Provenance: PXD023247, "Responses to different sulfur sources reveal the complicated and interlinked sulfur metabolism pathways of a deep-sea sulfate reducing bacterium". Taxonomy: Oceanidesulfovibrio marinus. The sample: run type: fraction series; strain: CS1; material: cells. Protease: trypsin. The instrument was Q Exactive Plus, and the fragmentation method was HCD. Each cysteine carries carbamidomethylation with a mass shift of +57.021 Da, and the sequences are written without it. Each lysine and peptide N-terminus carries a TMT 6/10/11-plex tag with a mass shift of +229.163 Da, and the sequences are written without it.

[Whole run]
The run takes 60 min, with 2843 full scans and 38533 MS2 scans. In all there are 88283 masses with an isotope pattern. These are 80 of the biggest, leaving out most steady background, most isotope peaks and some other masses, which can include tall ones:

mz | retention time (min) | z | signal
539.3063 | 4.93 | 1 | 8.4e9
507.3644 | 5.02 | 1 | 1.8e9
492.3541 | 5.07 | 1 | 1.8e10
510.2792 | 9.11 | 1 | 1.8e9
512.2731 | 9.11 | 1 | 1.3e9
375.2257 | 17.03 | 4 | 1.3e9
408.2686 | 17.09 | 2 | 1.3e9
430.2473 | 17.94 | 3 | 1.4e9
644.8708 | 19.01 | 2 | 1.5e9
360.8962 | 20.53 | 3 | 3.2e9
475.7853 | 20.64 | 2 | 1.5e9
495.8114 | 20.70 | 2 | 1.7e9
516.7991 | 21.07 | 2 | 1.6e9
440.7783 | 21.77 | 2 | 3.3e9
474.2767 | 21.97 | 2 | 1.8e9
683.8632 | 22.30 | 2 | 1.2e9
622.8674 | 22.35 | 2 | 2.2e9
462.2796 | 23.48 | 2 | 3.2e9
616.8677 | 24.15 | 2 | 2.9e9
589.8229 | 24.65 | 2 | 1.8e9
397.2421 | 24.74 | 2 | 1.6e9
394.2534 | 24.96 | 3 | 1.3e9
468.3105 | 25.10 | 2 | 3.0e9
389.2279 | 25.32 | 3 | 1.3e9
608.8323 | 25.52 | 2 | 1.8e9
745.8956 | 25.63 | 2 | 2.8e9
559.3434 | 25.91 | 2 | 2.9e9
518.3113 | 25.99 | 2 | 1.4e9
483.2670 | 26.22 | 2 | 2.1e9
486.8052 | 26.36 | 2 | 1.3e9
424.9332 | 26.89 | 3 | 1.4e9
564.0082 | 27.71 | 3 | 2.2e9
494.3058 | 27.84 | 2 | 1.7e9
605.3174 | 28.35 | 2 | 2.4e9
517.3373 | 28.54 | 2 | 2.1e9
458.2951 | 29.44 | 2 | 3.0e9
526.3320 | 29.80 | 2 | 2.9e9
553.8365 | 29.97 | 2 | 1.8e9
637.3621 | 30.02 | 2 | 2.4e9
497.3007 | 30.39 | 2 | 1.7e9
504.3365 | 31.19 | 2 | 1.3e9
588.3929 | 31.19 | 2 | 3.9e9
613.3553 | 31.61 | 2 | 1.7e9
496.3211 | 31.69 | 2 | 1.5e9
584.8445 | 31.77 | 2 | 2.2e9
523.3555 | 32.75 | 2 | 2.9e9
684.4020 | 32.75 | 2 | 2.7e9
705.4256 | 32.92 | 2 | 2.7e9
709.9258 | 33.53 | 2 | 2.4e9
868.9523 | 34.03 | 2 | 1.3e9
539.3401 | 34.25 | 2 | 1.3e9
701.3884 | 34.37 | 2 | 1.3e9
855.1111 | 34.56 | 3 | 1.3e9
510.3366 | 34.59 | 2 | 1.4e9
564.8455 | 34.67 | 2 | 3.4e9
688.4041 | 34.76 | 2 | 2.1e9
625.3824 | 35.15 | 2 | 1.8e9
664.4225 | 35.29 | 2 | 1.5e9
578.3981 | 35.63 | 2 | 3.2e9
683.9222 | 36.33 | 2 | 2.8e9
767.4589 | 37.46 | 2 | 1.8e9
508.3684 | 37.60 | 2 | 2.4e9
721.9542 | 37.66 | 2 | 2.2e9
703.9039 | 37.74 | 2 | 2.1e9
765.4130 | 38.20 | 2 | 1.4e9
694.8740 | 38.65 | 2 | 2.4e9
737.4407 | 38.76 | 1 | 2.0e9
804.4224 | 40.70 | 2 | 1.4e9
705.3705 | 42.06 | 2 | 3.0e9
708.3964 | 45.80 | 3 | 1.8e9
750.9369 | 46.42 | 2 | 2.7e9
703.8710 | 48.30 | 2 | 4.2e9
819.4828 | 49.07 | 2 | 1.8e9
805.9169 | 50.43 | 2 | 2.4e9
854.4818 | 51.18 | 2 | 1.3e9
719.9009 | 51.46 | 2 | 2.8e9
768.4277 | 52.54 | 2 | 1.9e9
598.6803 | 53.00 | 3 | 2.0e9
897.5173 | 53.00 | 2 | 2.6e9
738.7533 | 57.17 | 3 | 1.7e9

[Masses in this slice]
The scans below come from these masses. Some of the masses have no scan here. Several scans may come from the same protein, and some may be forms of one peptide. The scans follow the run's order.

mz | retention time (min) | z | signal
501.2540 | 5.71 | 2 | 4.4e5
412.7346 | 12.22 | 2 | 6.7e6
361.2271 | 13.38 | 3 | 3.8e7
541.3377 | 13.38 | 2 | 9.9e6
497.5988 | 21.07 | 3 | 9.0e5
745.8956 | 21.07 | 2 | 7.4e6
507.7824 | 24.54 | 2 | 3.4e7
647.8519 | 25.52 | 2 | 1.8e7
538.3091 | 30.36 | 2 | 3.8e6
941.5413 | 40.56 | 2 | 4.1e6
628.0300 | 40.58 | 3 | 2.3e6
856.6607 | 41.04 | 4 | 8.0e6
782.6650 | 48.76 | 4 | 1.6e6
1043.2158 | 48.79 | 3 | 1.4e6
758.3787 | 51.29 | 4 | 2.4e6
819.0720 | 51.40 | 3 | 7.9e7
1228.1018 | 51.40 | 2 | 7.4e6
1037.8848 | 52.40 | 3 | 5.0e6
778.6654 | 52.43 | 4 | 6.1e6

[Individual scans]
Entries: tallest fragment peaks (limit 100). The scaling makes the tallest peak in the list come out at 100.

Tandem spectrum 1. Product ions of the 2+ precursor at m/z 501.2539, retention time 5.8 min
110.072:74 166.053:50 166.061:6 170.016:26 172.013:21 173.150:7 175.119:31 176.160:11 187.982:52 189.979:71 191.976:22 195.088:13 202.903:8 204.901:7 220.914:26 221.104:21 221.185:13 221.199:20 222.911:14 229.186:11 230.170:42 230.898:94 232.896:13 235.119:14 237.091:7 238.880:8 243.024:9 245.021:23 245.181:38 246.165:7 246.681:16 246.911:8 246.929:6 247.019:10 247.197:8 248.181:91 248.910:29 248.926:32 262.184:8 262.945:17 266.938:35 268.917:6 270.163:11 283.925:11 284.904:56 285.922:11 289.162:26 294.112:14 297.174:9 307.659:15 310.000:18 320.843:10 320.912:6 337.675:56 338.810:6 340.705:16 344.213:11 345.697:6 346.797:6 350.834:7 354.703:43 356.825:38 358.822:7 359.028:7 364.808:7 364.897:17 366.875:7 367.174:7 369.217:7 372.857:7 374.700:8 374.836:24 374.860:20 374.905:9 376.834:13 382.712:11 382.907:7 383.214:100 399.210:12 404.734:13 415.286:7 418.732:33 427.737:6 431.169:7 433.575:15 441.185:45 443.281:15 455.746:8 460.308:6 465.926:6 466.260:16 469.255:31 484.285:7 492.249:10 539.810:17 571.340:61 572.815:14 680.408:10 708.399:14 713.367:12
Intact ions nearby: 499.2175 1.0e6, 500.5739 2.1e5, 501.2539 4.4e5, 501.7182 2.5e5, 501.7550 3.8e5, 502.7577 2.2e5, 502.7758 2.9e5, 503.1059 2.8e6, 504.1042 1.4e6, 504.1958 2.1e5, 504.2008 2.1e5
Peptide call: NVQHGAM[+15.9949]
Confidence: 98%
Could also be: -
From: Thiosulfate reductase (E8L03_06385, A0ABX6NEI8)
Peak annotations:
110.07 → imm. H
166.05 → y1
230.17 → cleaved tag
237.09 → y2
294.11 → y3
344.21 → b1
345.70 → b4-H2O(2+)
354.70 → b4(2+)
367.17 → y4-CH4SO
374.70 → b5-NH3(2+)
383.21 → b5(2+)
415.29 → a2
418.73 → b6(2+)
431.17 → y4
443.28 → b2
469.26 → p-CH4SO(2+)
492.25 → p-H2O(2+)
571.34 → b3
680.41 → a4
708.40 → b4

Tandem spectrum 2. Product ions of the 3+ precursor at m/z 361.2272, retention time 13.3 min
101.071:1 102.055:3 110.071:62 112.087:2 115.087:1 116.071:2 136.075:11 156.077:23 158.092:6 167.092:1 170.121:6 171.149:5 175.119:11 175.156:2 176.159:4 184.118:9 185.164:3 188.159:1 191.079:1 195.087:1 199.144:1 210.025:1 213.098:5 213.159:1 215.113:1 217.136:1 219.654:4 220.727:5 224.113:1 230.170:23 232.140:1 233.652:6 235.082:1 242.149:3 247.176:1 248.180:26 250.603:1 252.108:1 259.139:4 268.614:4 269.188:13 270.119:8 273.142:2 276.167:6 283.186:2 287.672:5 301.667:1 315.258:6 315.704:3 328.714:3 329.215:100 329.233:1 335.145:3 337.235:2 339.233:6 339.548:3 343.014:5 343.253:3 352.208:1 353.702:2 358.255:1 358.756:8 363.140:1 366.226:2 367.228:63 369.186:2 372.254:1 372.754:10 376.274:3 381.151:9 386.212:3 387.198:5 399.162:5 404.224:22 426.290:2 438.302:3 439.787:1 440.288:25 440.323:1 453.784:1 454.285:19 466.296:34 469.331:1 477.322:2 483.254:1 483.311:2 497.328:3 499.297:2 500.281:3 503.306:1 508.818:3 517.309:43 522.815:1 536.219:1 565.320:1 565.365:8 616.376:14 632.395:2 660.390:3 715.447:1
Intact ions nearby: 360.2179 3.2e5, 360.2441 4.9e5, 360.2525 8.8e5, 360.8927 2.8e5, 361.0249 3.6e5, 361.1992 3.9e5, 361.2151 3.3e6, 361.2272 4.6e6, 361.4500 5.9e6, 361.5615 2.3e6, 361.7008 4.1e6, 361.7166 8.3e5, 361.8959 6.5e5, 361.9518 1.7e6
Peptide call: HVVLQTR
Confidence: 99%
Could also be: -
From: Thiosulfate reductase (E8L03_06385, A0ABX6NEI8)
Peak annotations:
101.07 → imm. Q
110.07 → imm. H
112.09 → imm. R-NH3
158.09 → y1-NH3
171.15 → internal VV-CO
175.12 → y1
184.12 → b1(2+)
185.16 → internal VL-CO
199.14 → internal VV
213.16 → internal VL
230.17 → cleaved tag
233.65 → b2(2+)
242.15 → internal LQ
259.14 → y2-NH3
276.17 → y2
283.19 → b3(2+)
339.23 → a1
367.23 → b1
386.21 → y3-H2O
387.20 → y3-NH3
404.22 → y3
438.30 → a2
440.29 → internal VVLQ
454.29 → b6(2+)
466.30 → b2
499.30 → y4-H2O
500.28 → y4-NH3
517.31 → y4
565.37 → b3
616.38 → y5
715.45 → y6

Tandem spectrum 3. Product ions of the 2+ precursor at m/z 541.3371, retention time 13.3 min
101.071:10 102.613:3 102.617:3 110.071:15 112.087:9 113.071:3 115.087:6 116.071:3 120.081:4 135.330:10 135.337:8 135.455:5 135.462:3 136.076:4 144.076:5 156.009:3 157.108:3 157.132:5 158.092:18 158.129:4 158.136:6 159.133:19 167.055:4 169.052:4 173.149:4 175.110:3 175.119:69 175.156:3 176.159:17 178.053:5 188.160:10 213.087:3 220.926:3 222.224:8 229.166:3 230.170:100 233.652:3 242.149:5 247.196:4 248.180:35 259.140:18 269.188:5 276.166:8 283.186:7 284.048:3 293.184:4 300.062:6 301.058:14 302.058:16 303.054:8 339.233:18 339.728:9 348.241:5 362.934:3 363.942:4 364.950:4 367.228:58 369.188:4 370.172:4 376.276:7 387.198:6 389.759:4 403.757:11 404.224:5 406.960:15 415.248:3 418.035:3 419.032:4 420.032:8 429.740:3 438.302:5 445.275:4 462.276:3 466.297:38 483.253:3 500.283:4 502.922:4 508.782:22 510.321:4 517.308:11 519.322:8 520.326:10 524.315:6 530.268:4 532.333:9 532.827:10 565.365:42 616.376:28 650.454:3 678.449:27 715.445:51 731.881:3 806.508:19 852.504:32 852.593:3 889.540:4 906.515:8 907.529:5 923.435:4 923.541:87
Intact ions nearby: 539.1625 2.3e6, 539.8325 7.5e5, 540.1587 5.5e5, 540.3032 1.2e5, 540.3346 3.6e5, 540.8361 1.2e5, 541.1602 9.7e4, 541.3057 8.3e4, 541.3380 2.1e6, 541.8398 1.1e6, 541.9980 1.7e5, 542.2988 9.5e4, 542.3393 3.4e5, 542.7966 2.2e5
Same neutral mass as scan 2, at another charge and at about the same time. Recurring here: scan 2's b2, b3, y1, y2, y3, y4, y5 and y6.
Peptide call: HVVLQTR
Confidence: 99%
Could also be: -
From: Thiosulfate reductase (E8L03_06385, A0ABX6NEI8)
Peak annotations:
101.07 → imm. Q
110.07 → imm. H
112.09 → imm. R-NH3
157.11 → y1-H2O
158.09 → y1-NH3
175.12 → y1
230.17 → cleaved tag
242.15 → internal LQ
259.14 → y2-NH3
276.17 → y2
339.23 → a1
339.73 → b4(2+)
367.23 → b1
387.20 → y3-NH3
403.76 → b5(2+)
404.22 → y3
438.30 → a2
445.28 → b6-H2O(2+)
466.30 → b2
500.28 → y4-NH3
517.31 → y4
532.33 → p-H2O(2+)
532.83 → p-NH3(2+)
565.37 → b3
616.38 → y5
650.45 → a4
678.45 → b4
715.45 → y6
806.51 → b5
889.54 → b6-H2O

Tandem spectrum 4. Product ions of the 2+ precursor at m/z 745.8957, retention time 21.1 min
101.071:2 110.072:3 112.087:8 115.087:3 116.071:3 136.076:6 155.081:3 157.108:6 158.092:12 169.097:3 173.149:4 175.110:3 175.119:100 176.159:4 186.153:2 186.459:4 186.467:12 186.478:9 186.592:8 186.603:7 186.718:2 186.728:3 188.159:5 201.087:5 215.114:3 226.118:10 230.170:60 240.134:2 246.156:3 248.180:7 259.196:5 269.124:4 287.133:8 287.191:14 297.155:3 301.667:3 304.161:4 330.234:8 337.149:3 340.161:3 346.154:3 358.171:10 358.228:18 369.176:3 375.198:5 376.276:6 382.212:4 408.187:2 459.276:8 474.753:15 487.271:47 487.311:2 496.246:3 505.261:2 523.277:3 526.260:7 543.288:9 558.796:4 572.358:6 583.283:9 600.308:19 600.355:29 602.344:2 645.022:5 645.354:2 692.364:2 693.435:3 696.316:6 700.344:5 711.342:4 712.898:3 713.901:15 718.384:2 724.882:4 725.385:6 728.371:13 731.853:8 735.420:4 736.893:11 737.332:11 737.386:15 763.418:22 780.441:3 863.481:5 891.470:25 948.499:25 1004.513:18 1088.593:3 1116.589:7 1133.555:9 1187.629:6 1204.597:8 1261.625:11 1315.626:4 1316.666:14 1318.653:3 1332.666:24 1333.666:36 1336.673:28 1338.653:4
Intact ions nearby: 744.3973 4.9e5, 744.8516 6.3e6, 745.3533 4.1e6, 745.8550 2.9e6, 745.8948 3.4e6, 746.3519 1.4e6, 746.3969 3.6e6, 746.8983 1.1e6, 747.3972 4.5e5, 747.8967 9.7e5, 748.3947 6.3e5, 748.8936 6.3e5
Peptide call: GAELYQGPAAER
Confidence: 99%
Could also be: -
From: Phosphodiesterase (DQK91_10840, A0A6P1ZFY0)
Peak annotations:
101.07 → imm. Q
112.09 → imm. R-NH3
136.08 → imm. Y
155.08 → internal GP
157.11 → y1-H2O
158.09 → y1-NH3
169.10 → internal PA
175.12 → y1
201.09 → internal AE
226.12 → internal GPA
230.17 → cleaved tag
240.13 → internal PAA
259.20 → a1
287.13 → y2-NH3
287.19 → b1
297.16 → internal GPAA
304.16 → y2
330.23 → a2
358.17 → y3-NH3
358.23 → b2
369.18 → internal PAAE
375.20 → y3
459.28 → a3
487.27 → b3
526.26 → y5-NH3
543.29 → y5
572.36 → a4
583.28 → y6-NH3
600.31 → y6
600.36 → b4
711.34 → y7-NH3
728.37 → y7
735.42 → a5
736.89 → p-H2O(2+)
737.39 → p-NH3(2+)
763.42 → b5
863.48 → a6
891.47 → b6
948.50 → b7
1004.51 → y9
1088.59 → a9
1116.59 → b9
1133.56 → y10
1187.63 → b10
1204.60 → y11
1316.67 → b11

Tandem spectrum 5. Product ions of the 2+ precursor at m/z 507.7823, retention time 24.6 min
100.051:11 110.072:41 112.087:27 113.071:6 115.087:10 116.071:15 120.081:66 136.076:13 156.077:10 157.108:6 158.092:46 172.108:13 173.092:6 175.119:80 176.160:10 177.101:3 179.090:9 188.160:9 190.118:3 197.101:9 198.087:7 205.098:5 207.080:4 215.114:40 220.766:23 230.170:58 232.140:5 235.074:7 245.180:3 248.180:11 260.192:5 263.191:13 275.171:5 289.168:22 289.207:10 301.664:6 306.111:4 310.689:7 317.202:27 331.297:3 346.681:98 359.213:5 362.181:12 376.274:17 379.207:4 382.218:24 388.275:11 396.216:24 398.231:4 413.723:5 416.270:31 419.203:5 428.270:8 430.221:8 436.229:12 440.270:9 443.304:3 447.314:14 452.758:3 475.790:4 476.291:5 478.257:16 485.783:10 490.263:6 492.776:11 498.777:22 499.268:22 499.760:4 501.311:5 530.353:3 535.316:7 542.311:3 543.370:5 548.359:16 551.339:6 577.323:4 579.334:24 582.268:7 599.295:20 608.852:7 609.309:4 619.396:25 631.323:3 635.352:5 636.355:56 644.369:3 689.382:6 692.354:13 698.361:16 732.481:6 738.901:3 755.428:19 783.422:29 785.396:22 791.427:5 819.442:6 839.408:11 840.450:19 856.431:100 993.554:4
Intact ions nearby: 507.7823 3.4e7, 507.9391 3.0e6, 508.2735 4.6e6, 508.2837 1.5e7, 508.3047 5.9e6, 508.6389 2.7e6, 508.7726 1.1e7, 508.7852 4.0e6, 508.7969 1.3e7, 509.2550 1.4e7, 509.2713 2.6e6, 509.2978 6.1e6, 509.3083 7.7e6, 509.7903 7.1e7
Peptide call: SVYGFGR
Confidence: 99%
Could also be: -
From: Thiosulfate reductase (E8L03_06385, A0ABX6NEI8)
Peak annotations:
112.09 → imm. R-NH3
120.08 → imm. F
136.08 → imm. Y
157.11 → y1-H2O
158.09 → y1-NH3
175.12 → y1
215.11 → y2-NH3
230.17 → cleaved tag
232.14 → y2
289.21 → a1
317.20 → b1
362.18 → y3-NH3
379.21 → y3
388.28 → a2
416.27 → b2
419.20 → y4-NH3
436.23 → y4
498.78 → p-H2O(2+)
499.27 → p-NH3(2+)
551.34 → a3
579.33 → b3
582.27 → y5-NH3
599.30 → y5
636.36 → b4
698.36 → y6
755.43 → a5
783.42 → b5
840.45 → b6

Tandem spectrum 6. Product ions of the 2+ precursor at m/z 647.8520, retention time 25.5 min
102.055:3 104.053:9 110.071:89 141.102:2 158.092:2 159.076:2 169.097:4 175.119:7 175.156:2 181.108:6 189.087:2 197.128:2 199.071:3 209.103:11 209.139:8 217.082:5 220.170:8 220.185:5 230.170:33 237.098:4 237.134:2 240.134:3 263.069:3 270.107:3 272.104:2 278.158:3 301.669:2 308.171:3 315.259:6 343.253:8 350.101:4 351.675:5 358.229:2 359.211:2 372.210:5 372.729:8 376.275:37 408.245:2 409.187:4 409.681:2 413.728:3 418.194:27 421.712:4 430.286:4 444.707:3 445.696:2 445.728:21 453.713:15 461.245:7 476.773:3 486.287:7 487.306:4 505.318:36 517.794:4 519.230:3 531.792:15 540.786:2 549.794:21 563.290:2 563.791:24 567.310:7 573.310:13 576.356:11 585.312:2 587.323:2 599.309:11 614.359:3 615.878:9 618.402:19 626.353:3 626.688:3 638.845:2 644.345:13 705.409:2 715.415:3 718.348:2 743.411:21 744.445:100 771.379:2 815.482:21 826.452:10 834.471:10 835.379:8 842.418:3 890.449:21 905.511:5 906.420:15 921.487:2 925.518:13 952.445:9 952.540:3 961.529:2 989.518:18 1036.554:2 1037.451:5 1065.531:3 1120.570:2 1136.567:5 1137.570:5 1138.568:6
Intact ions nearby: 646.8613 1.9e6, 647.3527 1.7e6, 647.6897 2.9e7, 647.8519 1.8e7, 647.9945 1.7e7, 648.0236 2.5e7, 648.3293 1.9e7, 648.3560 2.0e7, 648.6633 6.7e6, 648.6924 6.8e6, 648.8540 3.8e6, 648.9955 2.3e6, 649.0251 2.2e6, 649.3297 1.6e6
Peptide call: ISFAGESQAR
Confidence: 80%
Could also be: something else [20%]
From: Rubrerythrin (DQK91_18450, A0A6P1ZBI9), if the peptide is right
Peak annotations:
102.06 → imm. E
158.09 → y1-NH3
175.12 → y1
230.17 → cleaved tag
315.26 → a1
343.25 → b1
430.29 → b2
461.25 → y4
638.85 → p-H2O(2+)
705.41 → b5
718.35 → y7
921.49 → b7
952.45 → y9

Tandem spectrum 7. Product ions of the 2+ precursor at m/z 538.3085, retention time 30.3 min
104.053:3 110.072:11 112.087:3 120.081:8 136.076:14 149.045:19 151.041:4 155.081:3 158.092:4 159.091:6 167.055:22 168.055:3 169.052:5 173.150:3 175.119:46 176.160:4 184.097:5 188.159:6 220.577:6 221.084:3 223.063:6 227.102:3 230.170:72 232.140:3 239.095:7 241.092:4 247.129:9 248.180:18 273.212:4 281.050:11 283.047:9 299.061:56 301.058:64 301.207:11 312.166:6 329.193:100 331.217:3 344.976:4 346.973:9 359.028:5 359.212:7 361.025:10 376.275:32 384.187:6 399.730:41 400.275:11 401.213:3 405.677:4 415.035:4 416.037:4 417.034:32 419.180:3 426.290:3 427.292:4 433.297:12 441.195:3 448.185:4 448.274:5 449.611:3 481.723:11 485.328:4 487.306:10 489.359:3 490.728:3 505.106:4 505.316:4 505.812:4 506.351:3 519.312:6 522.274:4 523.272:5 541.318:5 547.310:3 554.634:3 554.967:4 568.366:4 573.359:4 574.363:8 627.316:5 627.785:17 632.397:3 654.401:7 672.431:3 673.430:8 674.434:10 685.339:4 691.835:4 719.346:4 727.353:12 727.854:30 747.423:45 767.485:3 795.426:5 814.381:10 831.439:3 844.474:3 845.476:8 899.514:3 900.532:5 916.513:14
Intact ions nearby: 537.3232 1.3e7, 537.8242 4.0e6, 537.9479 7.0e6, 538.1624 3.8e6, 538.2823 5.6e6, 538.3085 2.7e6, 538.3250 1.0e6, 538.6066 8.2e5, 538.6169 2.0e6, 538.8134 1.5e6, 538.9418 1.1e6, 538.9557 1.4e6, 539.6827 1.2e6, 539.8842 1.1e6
Peptide call: AFALDPGR
Confidence: 90%
Could also be: -
From: Phosphodiesterase (DQK91_10840, A0A6P1ZFY0)
Peak annotations:
112.09 → imm. R-NH3
120.08 → imm. F
158.09 → y1-NH3
175.12 → y1
230.17 → cleaved tag
232.14 → y2
273.21 → a1
301.21 → b1
312.17 → y3-NH3
329.19 → y3
448.27 → b2
519.31 → b3
632.40 → b4
747.42 → b5
844.47 → b6

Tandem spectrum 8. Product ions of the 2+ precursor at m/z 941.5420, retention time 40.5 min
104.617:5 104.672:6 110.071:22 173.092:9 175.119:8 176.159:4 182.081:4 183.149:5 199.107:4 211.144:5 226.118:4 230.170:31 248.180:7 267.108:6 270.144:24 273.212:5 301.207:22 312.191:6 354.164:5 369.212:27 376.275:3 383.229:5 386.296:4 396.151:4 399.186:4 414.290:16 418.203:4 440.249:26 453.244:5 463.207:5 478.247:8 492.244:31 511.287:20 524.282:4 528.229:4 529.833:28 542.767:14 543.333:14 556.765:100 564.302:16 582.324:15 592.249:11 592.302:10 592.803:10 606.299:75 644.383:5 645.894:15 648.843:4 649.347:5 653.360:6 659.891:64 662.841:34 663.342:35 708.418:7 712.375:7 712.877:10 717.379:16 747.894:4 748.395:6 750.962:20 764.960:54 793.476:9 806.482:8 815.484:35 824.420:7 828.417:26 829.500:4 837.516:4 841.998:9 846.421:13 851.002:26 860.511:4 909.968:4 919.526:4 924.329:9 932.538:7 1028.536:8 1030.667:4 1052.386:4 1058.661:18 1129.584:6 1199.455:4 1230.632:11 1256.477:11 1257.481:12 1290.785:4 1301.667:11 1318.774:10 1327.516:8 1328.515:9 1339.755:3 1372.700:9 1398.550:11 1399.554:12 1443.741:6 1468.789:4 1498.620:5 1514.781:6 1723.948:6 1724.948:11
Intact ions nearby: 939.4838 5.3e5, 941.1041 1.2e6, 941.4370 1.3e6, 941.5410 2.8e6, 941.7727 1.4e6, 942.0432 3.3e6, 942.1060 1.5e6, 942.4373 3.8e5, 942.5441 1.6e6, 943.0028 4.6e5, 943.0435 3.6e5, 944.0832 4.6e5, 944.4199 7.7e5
Peptide call: AIETGKPYPITAY
Confidence: 99%
Could also be: -
From: Thiosulfate reductase (E8L03_06385, A0ABX6NEI8)
Peak annotations:
182.08 → y1
230.17 → cleaved tag
273.21 → a1
301.21 → b1
312.19 → internal PIT
354.16 → y3
383.23 → internal PITA
386.30 → a2
414.29 → b2
529.83 → b6(2+)
543.33 → b3
564.30 → y5
644.38 → b4
659.89 → b8(2+)
708.42 → b9(2+)
764.96 → b10(2+)
806.48 → b11-H2O(2+)
815.48 → b11(2+)
824.42 → y7
842.00 → b12-H2O(2+)
851.00 → b12(2+)
932.54 → p-H2O(2+)
1030.67 → a6
1058.66 → b6
1290.79 → a8
1318.77 → b8
1339.76 → y10
1468.79 → y11

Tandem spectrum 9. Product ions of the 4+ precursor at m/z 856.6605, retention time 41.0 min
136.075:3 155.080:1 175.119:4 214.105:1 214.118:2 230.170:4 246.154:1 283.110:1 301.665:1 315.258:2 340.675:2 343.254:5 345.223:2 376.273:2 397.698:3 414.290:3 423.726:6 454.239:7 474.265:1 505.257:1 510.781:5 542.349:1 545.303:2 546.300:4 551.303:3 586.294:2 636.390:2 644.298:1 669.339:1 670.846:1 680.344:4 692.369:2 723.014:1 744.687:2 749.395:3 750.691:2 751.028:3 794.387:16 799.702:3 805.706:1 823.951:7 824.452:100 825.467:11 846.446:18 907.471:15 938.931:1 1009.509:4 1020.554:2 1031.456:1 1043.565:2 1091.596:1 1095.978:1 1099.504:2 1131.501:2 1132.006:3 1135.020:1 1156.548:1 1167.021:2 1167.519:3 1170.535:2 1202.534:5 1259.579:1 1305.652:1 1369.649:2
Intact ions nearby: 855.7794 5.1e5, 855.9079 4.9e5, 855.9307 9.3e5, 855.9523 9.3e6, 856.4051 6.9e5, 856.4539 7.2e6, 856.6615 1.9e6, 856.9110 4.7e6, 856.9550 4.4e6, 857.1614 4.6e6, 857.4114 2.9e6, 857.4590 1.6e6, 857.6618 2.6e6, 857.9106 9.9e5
Peptide call: GTYENLIAAAEGEHHENTTM[+15.9949]YPGFAEVAR
Confidence: 99%
Could also be: -
From: Rubrerythrin (DQK91_18450, A0A6P1ZBI9)
Peak annotations:
136.08 → imm. Y
175.12 → y1
214.12 → internal AAA
230.17 → cleaved tag
246.15 → y2
345.22 → y3
423.73 → y8(2+)
474.27 → y4
505.26 → y9(2+)
545.30 → y5
551.30 → b3
680.34 → b4
692.37 → y6
723.01 → b18(3+)
749.40 → y7
794.39 → b5
805.71 → b20(3+)
846.45 → y8
907.47 → b6
1009.51 → y9
1020.55 → b7
1031.46 → y18(2+)
1091.60 → b8
1095.98 → y19(2+)
1099.50 → y20-CH4SO(2+)
1131.50 → y20(2+)
1132.01 → y20(2+) M+1
1135.02 → y21-CH4SO(2+)
1156.55 → y10
1167.02 → y21(2+)
1167.52 → y21(2+) M+1
1170.54 → y22-CH4SO(2+)
1202.53 → y22(2+)

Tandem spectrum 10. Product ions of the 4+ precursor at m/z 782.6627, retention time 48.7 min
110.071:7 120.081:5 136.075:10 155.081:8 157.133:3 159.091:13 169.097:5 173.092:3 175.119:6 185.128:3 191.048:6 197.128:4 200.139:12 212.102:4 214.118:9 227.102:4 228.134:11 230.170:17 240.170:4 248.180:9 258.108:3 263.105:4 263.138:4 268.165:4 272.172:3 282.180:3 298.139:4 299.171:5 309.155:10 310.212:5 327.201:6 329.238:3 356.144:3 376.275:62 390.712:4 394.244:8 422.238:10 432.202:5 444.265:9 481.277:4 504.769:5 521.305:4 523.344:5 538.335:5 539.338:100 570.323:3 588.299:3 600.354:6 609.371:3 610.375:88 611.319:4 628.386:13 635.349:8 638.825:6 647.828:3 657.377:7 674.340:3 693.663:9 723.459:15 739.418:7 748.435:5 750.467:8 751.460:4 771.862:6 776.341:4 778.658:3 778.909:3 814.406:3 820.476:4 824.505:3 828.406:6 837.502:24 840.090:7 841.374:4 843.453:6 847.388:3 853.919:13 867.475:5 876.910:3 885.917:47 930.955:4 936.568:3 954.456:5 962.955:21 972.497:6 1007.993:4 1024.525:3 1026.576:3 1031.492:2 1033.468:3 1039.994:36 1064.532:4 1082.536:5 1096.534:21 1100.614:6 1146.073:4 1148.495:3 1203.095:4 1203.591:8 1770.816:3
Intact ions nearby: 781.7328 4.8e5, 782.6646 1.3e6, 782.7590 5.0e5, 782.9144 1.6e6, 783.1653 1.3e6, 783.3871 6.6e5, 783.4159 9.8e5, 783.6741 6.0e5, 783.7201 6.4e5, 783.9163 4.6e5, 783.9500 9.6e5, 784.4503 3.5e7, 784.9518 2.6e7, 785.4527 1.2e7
Peptide call: VDGVGWEQGM[+15.9949]THLDPGPGLVNLAYK
Confidence: 99%
Could also be: -
From: Thiosulfate reductase (E8L03_06385, A0ABX6NEI8)
Peak annotations:
110.07 → imm. H
136.08 → imm. Y
155.08 → internal PG
157.13 → internal LA-CO
159.09 → imm. W
185.13 → internal LA
200.14 → internal NL-CO
212.10 → internal GPG
214.12 → internal VN
228.13 → internal NL
230.17 → cleaved tag
258.11 → internal EQ
268.17 → internal PGL
299.17 → internal NLA
309.16 → internal PGPG
327.20 → internal LVN
329.24 → b1
376.28 → y1
422.24 → internal PGPGL
444.27 → b2
481.28 → internal PGLVN
521.31 → internal PGPGLV
539.34 → y2
600.35 → b4
610.38 → y3
657.38 → b5
723.46 → y4
771.86 → b12(2+)
820.48 → y5-NH3
828.41 → b13(2+)
837.50 → y5
843.45 → b6
876.91 → b14-H2O(2+)
885.92 → b14(2+)
936.57 → y6
962.96 → b16(2+)
972.50 → b7
1039.99 → b18(2+)
1082.54 → b8-H2O
1096.53 → b19(2+)
1146.07 → b20(2+)
1203.10 → b21(2+)
1203.59 → b21(2+) M+1
1770.82 → b14
Likely co-fragmented peptide: ELGVPVSAM[+15.9949]ADWACAICPR [z=3] - y1 175.12, y2 272.17, y3 432.20, b4 628.39, b6 824.51, y7 847.39, y8 1033.47, y9 1148.50

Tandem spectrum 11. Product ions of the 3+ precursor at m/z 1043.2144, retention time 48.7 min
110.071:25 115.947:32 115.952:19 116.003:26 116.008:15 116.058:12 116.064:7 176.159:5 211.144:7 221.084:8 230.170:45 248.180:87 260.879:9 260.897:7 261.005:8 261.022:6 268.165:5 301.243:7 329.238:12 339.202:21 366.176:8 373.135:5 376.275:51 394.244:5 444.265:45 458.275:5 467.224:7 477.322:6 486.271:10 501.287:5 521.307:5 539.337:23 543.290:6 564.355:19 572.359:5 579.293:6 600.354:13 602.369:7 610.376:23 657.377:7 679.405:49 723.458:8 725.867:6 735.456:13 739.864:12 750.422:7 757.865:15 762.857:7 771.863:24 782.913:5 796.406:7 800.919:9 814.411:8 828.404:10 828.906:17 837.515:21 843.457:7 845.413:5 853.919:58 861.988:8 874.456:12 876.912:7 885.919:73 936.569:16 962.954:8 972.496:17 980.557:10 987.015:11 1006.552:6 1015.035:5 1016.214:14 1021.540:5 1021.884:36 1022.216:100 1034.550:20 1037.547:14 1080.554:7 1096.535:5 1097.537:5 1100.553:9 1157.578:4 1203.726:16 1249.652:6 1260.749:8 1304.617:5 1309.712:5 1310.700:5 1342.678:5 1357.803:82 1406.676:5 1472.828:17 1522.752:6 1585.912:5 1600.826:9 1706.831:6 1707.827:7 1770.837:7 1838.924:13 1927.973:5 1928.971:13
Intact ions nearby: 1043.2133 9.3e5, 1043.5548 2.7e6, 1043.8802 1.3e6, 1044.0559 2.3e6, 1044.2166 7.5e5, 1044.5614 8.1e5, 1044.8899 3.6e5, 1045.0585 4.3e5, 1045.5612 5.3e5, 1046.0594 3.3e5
Same neutral mass as scan 10, at another charge and at about the same time. The peaks in common include that scan's b14(2+), b16(2+), b19(2+), y1, y2, y3, y4 and y6.
Peptide call: VDGVGWEQGM[+15.9949]THLDPGPGLVNLAYK
Confidence: 99%
Could also be: -
From: Thiosulfate reductase (E8L03_06385, A0ABX6NEI8)
Peak annotations:
110.07 → imm. H
230.17 → cleaved tag
268.17 → internal PGL
301.24 → a1
329.24 → b1
366.18 → internal HLD
376.28 → y1
444.27 → b2
467.22 → internal THLD
501.29 → b3
521.31 → internal PGPGLV
539.34 → y2
572.36 → a4
600.35 → b4
602.37 → y9(2+)
610.38 → y3
657.38 → b5
679.41 → y11(2+)
723.46 → y4
762.86 → b12-H2O(2+)
771.86 → b12(2+)
828.40 → b13(2+)
828.91 → b13(2+) M+1
843.46 → b6
861.99 → y14(2+)
876.91 → b14-H2O(2+)
885.92 → b14(2+)
936.57 → y6
962.95 → b16(2+)
972.50 → b7
1021.88 → p-CH4SO(3+)
1022.22 → p-CH4SO(3+) M+1
1096.54 → b19(2+)
1100.55 → b8
1157.58 → b9
1203.73 → y9
1260.75 → y10
1304.62 → b10
1342.68 → y23(2+)
1357.80 → y11
1472.83 → y12
1585.91 → y13
1706.83 → b14-CH4SO
1707.83 → b14-CH4SO M+1
1770.84 → b14

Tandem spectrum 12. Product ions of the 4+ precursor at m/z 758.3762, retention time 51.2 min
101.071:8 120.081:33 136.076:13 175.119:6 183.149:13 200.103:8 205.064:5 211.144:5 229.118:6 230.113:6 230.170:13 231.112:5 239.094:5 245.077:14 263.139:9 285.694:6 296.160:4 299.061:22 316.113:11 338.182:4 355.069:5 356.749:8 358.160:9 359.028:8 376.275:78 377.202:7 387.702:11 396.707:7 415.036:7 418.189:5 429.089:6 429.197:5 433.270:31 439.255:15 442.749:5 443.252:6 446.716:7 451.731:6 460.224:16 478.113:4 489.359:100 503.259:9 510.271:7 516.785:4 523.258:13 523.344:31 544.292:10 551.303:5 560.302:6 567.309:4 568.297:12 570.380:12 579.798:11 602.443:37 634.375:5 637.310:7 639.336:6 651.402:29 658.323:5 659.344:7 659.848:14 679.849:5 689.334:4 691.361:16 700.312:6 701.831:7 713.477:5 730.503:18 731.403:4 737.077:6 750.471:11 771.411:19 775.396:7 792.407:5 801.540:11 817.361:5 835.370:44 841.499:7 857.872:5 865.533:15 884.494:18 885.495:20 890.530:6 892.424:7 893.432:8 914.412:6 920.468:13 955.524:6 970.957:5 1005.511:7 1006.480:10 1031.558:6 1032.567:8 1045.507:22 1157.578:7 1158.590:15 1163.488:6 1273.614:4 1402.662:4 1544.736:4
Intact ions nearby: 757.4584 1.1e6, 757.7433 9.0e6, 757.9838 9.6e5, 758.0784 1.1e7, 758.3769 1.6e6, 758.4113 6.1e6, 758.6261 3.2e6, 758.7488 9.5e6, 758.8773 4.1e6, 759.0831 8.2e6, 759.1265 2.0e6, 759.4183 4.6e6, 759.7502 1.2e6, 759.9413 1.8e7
Peptide call: QEGFTQVALLWEHVCNAETFHER
Confidence: 90%
Could also be: -
From: Rubrerythrin (DQK91_18450, A0A6P1ZBI9)
Peak annotations:
101.07 → imm. Q
120.08 → imm. F
175.12 → y1
230.17 → cleaved tag
544.29 → b3
689.33 → y5
691.36 → b4
700.31 → y11(2+)
792.41 → b5
857.87 → y13(2+)
914.41 → y14(2+)
920.47 → b6
970.96 → y15(2+)
1005.51 → b15-H2O(2+)
1006.48 → y16(2+)
1163.49 → y9
Likely co-fragmented peptide: DDPTLLFTNAGM[+15.9949]VQFK [z=3] - y1 376.28, b2 460.22, y2 523.34, y3 651.40, b4 658.32, y4 750.47, b5 771.41, b6 884.49, b7 1031.56

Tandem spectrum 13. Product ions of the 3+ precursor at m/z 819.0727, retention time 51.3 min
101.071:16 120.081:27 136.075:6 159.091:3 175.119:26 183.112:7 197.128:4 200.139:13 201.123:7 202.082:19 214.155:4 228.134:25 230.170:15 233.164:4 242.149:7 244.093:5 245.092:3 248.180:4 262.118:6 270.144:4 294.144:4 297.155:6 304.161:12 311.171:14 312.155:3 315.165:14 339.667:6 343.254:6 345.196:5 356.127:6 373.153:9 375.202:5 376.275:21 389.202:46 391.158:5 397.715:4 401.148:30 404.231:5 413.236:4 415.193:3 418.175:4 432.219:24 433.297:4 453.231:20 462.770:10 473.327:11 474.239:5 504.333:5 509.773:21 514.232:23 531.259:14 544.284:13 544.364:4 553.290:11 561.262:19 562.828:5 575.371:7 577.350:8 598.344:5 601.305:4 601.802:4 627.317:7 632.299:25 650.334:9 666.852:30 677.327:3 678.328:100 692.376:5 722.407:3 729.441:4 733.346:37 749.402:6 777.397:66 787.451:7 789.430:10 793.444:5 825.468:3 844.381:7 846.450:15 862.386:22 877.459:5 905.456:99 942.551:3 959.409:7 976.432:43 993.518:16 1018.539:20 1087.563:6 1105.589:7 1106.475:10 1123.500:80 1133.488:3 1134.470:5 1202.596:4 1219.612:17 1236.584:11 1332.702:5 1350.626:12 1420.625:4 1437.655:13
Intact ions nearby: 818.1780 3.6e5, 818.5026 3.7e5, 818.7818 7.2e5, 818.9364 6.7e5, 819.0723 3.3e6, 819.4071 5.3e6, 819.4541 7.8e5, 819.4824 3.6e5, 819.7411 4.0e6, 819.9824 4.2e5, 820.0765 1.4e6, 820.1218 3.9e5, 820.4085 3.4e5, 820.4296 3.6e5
Peptide call: DEGFVQISNIFNETAEQER
Confidence: 99%
Could also be: -
From: Rubrerythrin (DQK91_18450, A0A6P1ZBI9)
Peak annotations:
101.07 → imm. Q
120.08 → imm. F
175.12 → y1
183.11 → internal IS-H2O
200.14 → internal VQ-CO
201.12 → internal IS
202.08 → internal SN
214.16 → internal QI-CO
228.13 → internal VQ
230.17 → cleaved tag
242.15 → internal QI
244.09 → internal NE
262.12 → internal FN
297.16 → internal ISN-H2O
304.16 → y2
315.17 → internal ISN
345.20 → b1
373.15 → internal FNE-H2O
375.20 → internal FVQ
391.16 → internal FNE
415.19 → y3-NH3
432.22 → y3
474.24 → b2
531.26 → b3
561.26 → y4
632.30 → y5
650.33 → a4
678.33 → b4
733.35 → y6
749.40 → a5
777.40 → b5
844.38 → y7-H2O
862.39 → y7
877.46 → a6
905.46 → b6
959.41 → y8-NH3
976.43 → y8
1018.54 → b7
1087.56 → b8-H2O
1106.48 → y9-NH3
1123.50 → y9
1202.60 → b9-NH3
1219.61 → b9
1236.58 → y10
1332.70 → b10
1350.63 → y11
1420.63 → y12-NH3
1437.66 → y12

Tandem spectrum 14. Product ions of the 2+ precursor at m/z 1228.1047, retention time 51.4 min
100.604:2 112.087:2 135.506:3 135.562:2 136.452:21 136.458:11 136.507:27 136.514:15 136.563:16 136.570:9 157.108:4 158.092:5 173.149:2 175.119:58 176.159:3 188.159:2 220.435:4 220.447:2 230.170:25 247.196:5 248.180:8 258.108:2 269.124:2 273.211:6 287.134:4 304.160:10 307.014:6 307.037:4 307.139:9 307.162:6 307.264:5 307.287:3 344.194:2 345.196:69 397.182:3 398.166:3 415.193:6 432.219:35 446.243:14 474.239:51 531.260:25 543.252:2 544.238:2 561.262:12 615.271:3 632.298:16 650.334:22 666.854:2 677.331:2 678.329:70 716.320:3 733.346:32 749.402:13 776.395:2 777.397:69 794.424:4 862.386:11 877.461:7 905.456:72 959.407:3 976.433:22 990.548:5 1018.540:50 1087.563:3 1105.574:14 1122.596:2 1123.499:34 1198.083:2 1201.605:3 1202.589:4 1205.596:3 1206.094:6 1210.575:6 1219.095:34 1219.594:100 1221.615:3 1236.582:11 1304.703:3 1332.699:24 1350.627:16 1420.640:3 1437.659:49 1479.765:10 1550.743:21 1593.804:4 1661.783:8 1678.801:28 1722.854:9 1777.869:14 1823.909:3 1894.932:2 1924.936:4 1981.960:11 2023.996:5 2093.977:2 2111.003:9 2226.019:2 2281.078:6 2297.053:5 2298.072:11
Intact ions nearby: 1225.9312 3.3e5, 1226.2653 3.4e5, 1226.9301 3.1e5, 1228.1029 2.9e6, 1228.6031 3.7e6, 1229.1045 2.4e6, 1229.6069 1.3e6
Same neutral mass as scan 13, at another charge and at about the same time. Recurring here: scan 13's y5, y6, y7, y8, y9, y10, y11 and y12.
Peptide call: DEGFVQISNIFNETAEQER
Confidence: 99%
Could also be: -
From: Rubrerythrin (DQK91_18450, A0A6P1ZBI9)
Peak annotations:
112.09 → imm. R-NH3
157.11 → y1-H2O
158.09 → y1-NH3
175.12 → y1
230.17 → cleaved tag
258.11 → internal EQ
287.13 → y2-NH3
304.16 → y2
345.20 → b1
415.19 → y3-NH3
432.22 → y3
446.24 → a2
474.24 → b2
531.26 → b3
543.25 → y4-H2O
544.24 → y4-NH3
561.26 → y4
615.27 → y5-NH3
632.30 → y5
650.33 → a4
678.33 → b4
716.32 → y6-NH3
733.35 → y6
749.40 → a5
777.40 → b5
862.39 → y7
877.46 → a6
905.46 → b6
959.41 → y8-NH3
976.43 → y8
990.55 → a7
1018.54 → b7
1087.56 → b8-H2O
1105.57 → b8
1123.50 → y9
1201.61 → b9-H2O
1202.59 → b9-NH3
1219.10 → p-H2O(2+)
1236.58 → y10
1304.70 → a10
1332.70 → b10
1350.63 → y11
1420.64 → y12-NH3
1437.66 → y12
1479.77 → b11
1550.74 → y13
1593.80 → b12
1661.78 → y14-NH3
1678.80 → y14
1722.85 → b13
1777.87 → y15
1823.91 → b14
1894.93 → b15
1924.94 → y16
1981.96 → y17
2093.98 → y18-NH3
2111.00 → y18
2281.08 → b18

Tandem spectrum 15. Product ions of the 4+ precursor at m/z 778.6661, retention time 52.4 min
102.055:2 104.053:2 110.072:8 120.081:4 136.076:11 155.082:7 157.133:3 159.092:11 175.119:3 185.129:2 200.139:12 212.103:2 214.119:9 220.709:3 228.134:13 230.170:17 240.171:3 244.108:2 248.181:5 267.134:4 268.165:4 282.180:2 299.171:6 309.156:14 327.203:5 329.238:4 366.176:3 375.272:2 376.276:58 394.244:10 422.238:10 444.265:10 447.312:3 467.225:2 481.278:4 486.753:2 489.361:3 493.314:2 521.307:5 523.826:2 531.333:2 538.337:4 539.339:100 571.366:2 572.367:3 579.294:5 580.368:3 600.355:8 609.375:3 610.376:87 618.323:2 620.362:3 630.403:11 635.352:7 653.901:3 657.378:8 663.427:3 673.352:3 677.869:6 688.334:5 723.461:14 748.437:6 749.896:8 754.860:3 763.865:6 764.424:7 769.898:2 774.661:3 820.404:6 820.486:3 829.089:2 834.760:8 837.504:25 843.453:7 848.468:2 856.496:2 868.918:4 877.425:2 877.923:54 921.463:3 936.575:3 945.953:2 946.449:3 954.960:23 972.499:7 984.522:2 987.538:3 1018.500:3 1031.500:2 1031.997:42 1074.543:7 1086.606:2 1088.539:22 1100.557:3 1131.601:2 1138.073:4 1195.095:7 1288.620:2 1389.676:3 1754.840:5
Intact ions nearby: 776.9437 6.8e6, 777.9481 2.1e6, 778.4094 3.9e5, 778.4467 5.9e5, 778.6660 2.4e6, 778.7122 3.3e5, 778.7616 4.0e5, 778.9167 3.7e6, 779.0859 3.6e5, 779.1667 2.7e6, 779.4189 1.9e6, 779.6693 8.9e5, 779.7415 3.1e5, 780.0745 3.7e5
Compared with scan 11, this peptide measures about 15.99 Da lighter. Recurring here: that scan's b6, b7, b8, y1, y2, y3, y4 and y6. Shifted by that mass, divided by the ion's charge: scan 11's b10 to 1288.62, b12(2+) to 763.87, b13(2+) to 820.40, b14 to 1754.84, b14(2+) to 877.92.
Peptide call: VDGVGWEQGMTHLDPGPGLVNLAYK
Confidence: 99%
Could also be: -
From: Thiosulfate reductase (E8L03_06385, A0ABX6NEI8)
Peak annotations:
102.06 → imm. E
104.05 → imm. M
110.07 → imm. H
136.08 → imm. Y
155.08 → internal PG
157.13 → internal LA-CO
159.09 → imm. W
185.13 → internal LA
200.14 → internal NL-CO
212.10 → internal GPG
214.12 → internal VN
228.13 → internal NL
230.17 → cleaved tag
244.11 → internal GW
268.17 → internal PGL
299.17 → internal NLA
309.16 → internal PGPG
327.20 → internal LVN
329.24 → b1
366.18 → internal HLD
376.28 → y1
422.24 → internal PGPGL
444.27 → b2
467.23 → internal THLD
481.28 → internal PGLVN
521.31 → internal PGPGLV
539.34 → y2
600.36 → b4
610.38 → y3
657.38 → b5
723.46 → y4
754.86 → b12-H2O(2+)
763.87 → b12(2+)
820.40 → b13(2+)
837.50 → y5
843.45 → b6
868.92 → b14-H2O(2+)
877.92 → b14(2+)
936.58 → y6
945.95 → b16-H2O(2+)
946.45 → b16-NH3(2+)
954.96 → b16(2+)
972.50 → b7
1032.00 → b18(2+)
1088.54 → b19(2+)
1100.56 → b8
1138.07 → b20(2+)
1195.10 → b21(2+)
1288.62 → b10
1389.68 → b11
1754.84 → b14

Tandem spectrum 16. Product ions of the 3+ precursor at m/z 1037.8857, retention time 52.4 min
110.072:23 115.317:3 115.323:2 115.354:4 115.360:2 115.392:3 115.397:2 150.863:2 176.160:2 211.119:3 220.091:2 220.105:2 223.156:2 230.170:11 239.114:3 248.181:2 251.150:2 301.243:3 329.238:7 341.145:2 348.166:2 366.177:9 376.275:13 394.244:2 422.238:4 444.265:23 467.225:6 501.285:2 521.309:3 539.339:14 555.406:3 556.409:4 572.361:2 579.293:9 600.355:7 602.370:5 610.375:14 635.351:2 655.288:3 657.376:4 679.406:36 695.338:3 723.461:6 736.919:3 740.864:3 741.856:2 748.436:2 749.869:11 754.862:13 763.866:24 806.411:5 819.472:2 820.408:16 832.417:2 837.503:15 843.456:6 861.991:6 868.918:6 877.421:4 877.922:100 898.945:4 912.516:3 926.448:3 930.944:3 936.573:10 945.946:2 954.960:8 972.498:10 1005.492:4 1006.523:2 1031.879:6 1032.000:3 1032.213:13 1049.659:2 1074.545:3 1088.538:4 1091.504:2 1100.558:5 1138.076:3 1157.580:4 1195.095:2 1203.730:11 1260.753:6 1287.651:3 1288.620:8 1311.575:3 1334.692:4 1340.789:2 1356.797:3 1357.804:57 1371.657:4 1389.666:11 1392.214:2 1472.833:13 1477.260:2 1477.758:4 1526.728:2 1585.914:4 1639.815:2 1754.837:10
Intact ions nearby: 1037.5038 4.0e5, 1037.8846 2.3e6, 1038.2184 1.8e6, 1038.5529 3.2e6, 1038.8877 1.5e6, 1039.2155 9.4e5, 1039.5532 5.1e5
Same neutral mass as scan 15, at another charge and at about the same time. The peaks in common include that scan's b20(2+), b21(2+), y1, y2, y3, y4, y5 and y6.
Peptide call: VDGVGWEQGMTHLDPGPGLVNLAYK
Confidence: 99%
Could also be: -
From: Thiosulfate reductase (E8L03_06385, A0ABX6NEI8)
Peak annotations:
110.07 → imm. H
211.12 → internal TH-CO
223.16 → internal HL-CO
230.17 → cleaved tag
239.11 → internal TH
251.15 → internal HL
301.24 → a1
329.24 → b1
366.18 → internal HLD
376.28 → y1
422.24 → internal PGPGL
444.27 → b2
467.23 → internal THLD
501.29 → b3
521.31 → internal PGPGLV
539.34 → y2
572.36 → a4
600.36 → b4
602.37 → y9(2+)
610.38 → y3
657.38 → b5
679.41 → y11(2+)
723.46 → y4
736.92 → y12(2+)
754.86 → b12-H2O(2+)
763.87 → b12(2+)
820.41 → b13(2+)
837.50 → y5
843.46 → b6
861.99 → y14(2+)
868.92 → b14-H2O(2+)
877.92 → b14(2+)
912.52 → y15(2+)
926.45 → b15(2+)
936.57 → y6
945.95 → b16-H2O(2+)
954.96 → b16(2+)
972.50 → b7
1031.88 → p-H2O(3+)
1032.00 → b18(2+)
1032.21 → p-NH3(3+)
1049.66 → y7
1088.54 → b19(2+)
1100.56 → b8
1138.08 → b20(2+)
1157.58 → b9
1195.10 → b21(2+)
1203.73 → y9
1260.75 → y10
1288.62 → b10
1334.69 → y23(2+)
1340.79 → y11-NH3
1357.80 → y11
1371.66 → b11-H2O
1389.67 → b11
1392.21 → y24(2+)
1472.83 → y12
1526.73 → b12
1585.91 → y13
1639.82 → b13
1754.84 → b14

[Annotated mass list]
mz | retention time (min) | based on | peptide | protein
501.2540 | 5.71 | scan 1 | NVQHGAM[+15.9949] | Thiosulfate reductase (A0ABX6NEI8)
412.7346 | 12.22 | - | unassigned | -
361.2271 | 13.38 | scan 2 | HVVLQTR | Thiosulfate reductase (A0ABX6NEI8)
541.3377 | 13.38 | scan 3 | HVVLQTR | Thiosulfate reductase (A0ABX6NEI8)
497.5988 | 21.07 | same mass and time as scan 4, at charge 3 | GAELYQGPAAER | Phosphodiesterase (A0A6P1ZFY0)
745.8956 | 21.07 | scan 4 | GAELYQGPAAER | Phosphodiesterase (A0A6P1ZFY0)
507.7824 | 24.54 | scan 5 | SVYGFGR | Thiosulfate reductase (A0ABX6NEI8)
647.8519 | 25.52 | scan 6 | ISFAGESQAR (uncertain) | Rubrerythrin (A0A6P1ZBI9), if the peptide is right
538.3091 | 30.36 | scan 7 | AFALDPGR | Phosphodiesterase (A0A6P1ZFY0)
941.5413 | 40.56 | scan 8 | AIETGKPYPITAY | Thiosulfate reductase (A0ABX6NEI8)
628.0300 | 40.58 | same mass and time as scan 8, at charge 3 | AIETGKPYPITAY | Thiosulfate reductase (A0ABX6NEI8)
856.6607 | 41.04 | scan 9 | GTYENLIAAAEGEHHENTTM[+15.9949]YPGFAEVAR | Rubrerythrin (A0A6P1ZBI9)
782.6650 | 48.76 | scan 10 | VDGVGWEQGM[+15.9949]THLDPGPGLVNLAYK | Thiosulfate reductase (A0ABX6NEI8)
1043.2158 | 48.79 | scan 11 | VDGVGWEQGM[+15.9949]THLDPGPGLVNLAYK | Thiosulfate reductase (A0ABX6NEI8)
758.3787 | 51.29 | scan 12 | QEGFTQVALLWEHVCNAETFHER | Rubrerythrin (A0A6P1ZBI9)
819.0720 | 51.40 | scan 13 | DEGFVQISNIFNETAEQER | Rubrerythrin (A0A6P1ZBI9)
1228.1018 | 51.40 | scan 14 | DEGFVQISNIFNETAEQER | Rubrerythrin (A0A6P1ZBI9)
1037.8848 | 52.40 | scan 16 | VDGVGWEQGMTHLDPGPGLVNLAYK | Thiosulfate reductase (A0ABX6NEI8)
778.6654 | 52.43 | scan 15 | VDGVGWEQGMTHLDPGPGLVNLAYK | Thiosulfate reductase (A0ABX6NEI8)

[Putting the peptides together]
- Scans 1, 2, 3, 5, 8, 10, 11, 15 and 16: 5 peptides of Thiosulfate reductase (E8L03_06385, A0ABX6NEI8). These scans cover residues 140-153, 165-171 and 355-392 of its 699 residues.
- Scans 4 and 7: 2 peptides of Phosphodiesterase (DQK91_10840, A0A6P1ZFY0). These scans cover residues 310-317 and 364-375 of its 459 residues.
- Scans 9, 12, 13 and 14: 3 peptides of Rubrerythrin (DQK91_18450, A0A6P1ZBI9). These scans cover residues 39-57 and 85-136 of its 194 residues. Scan 6 may belong here too.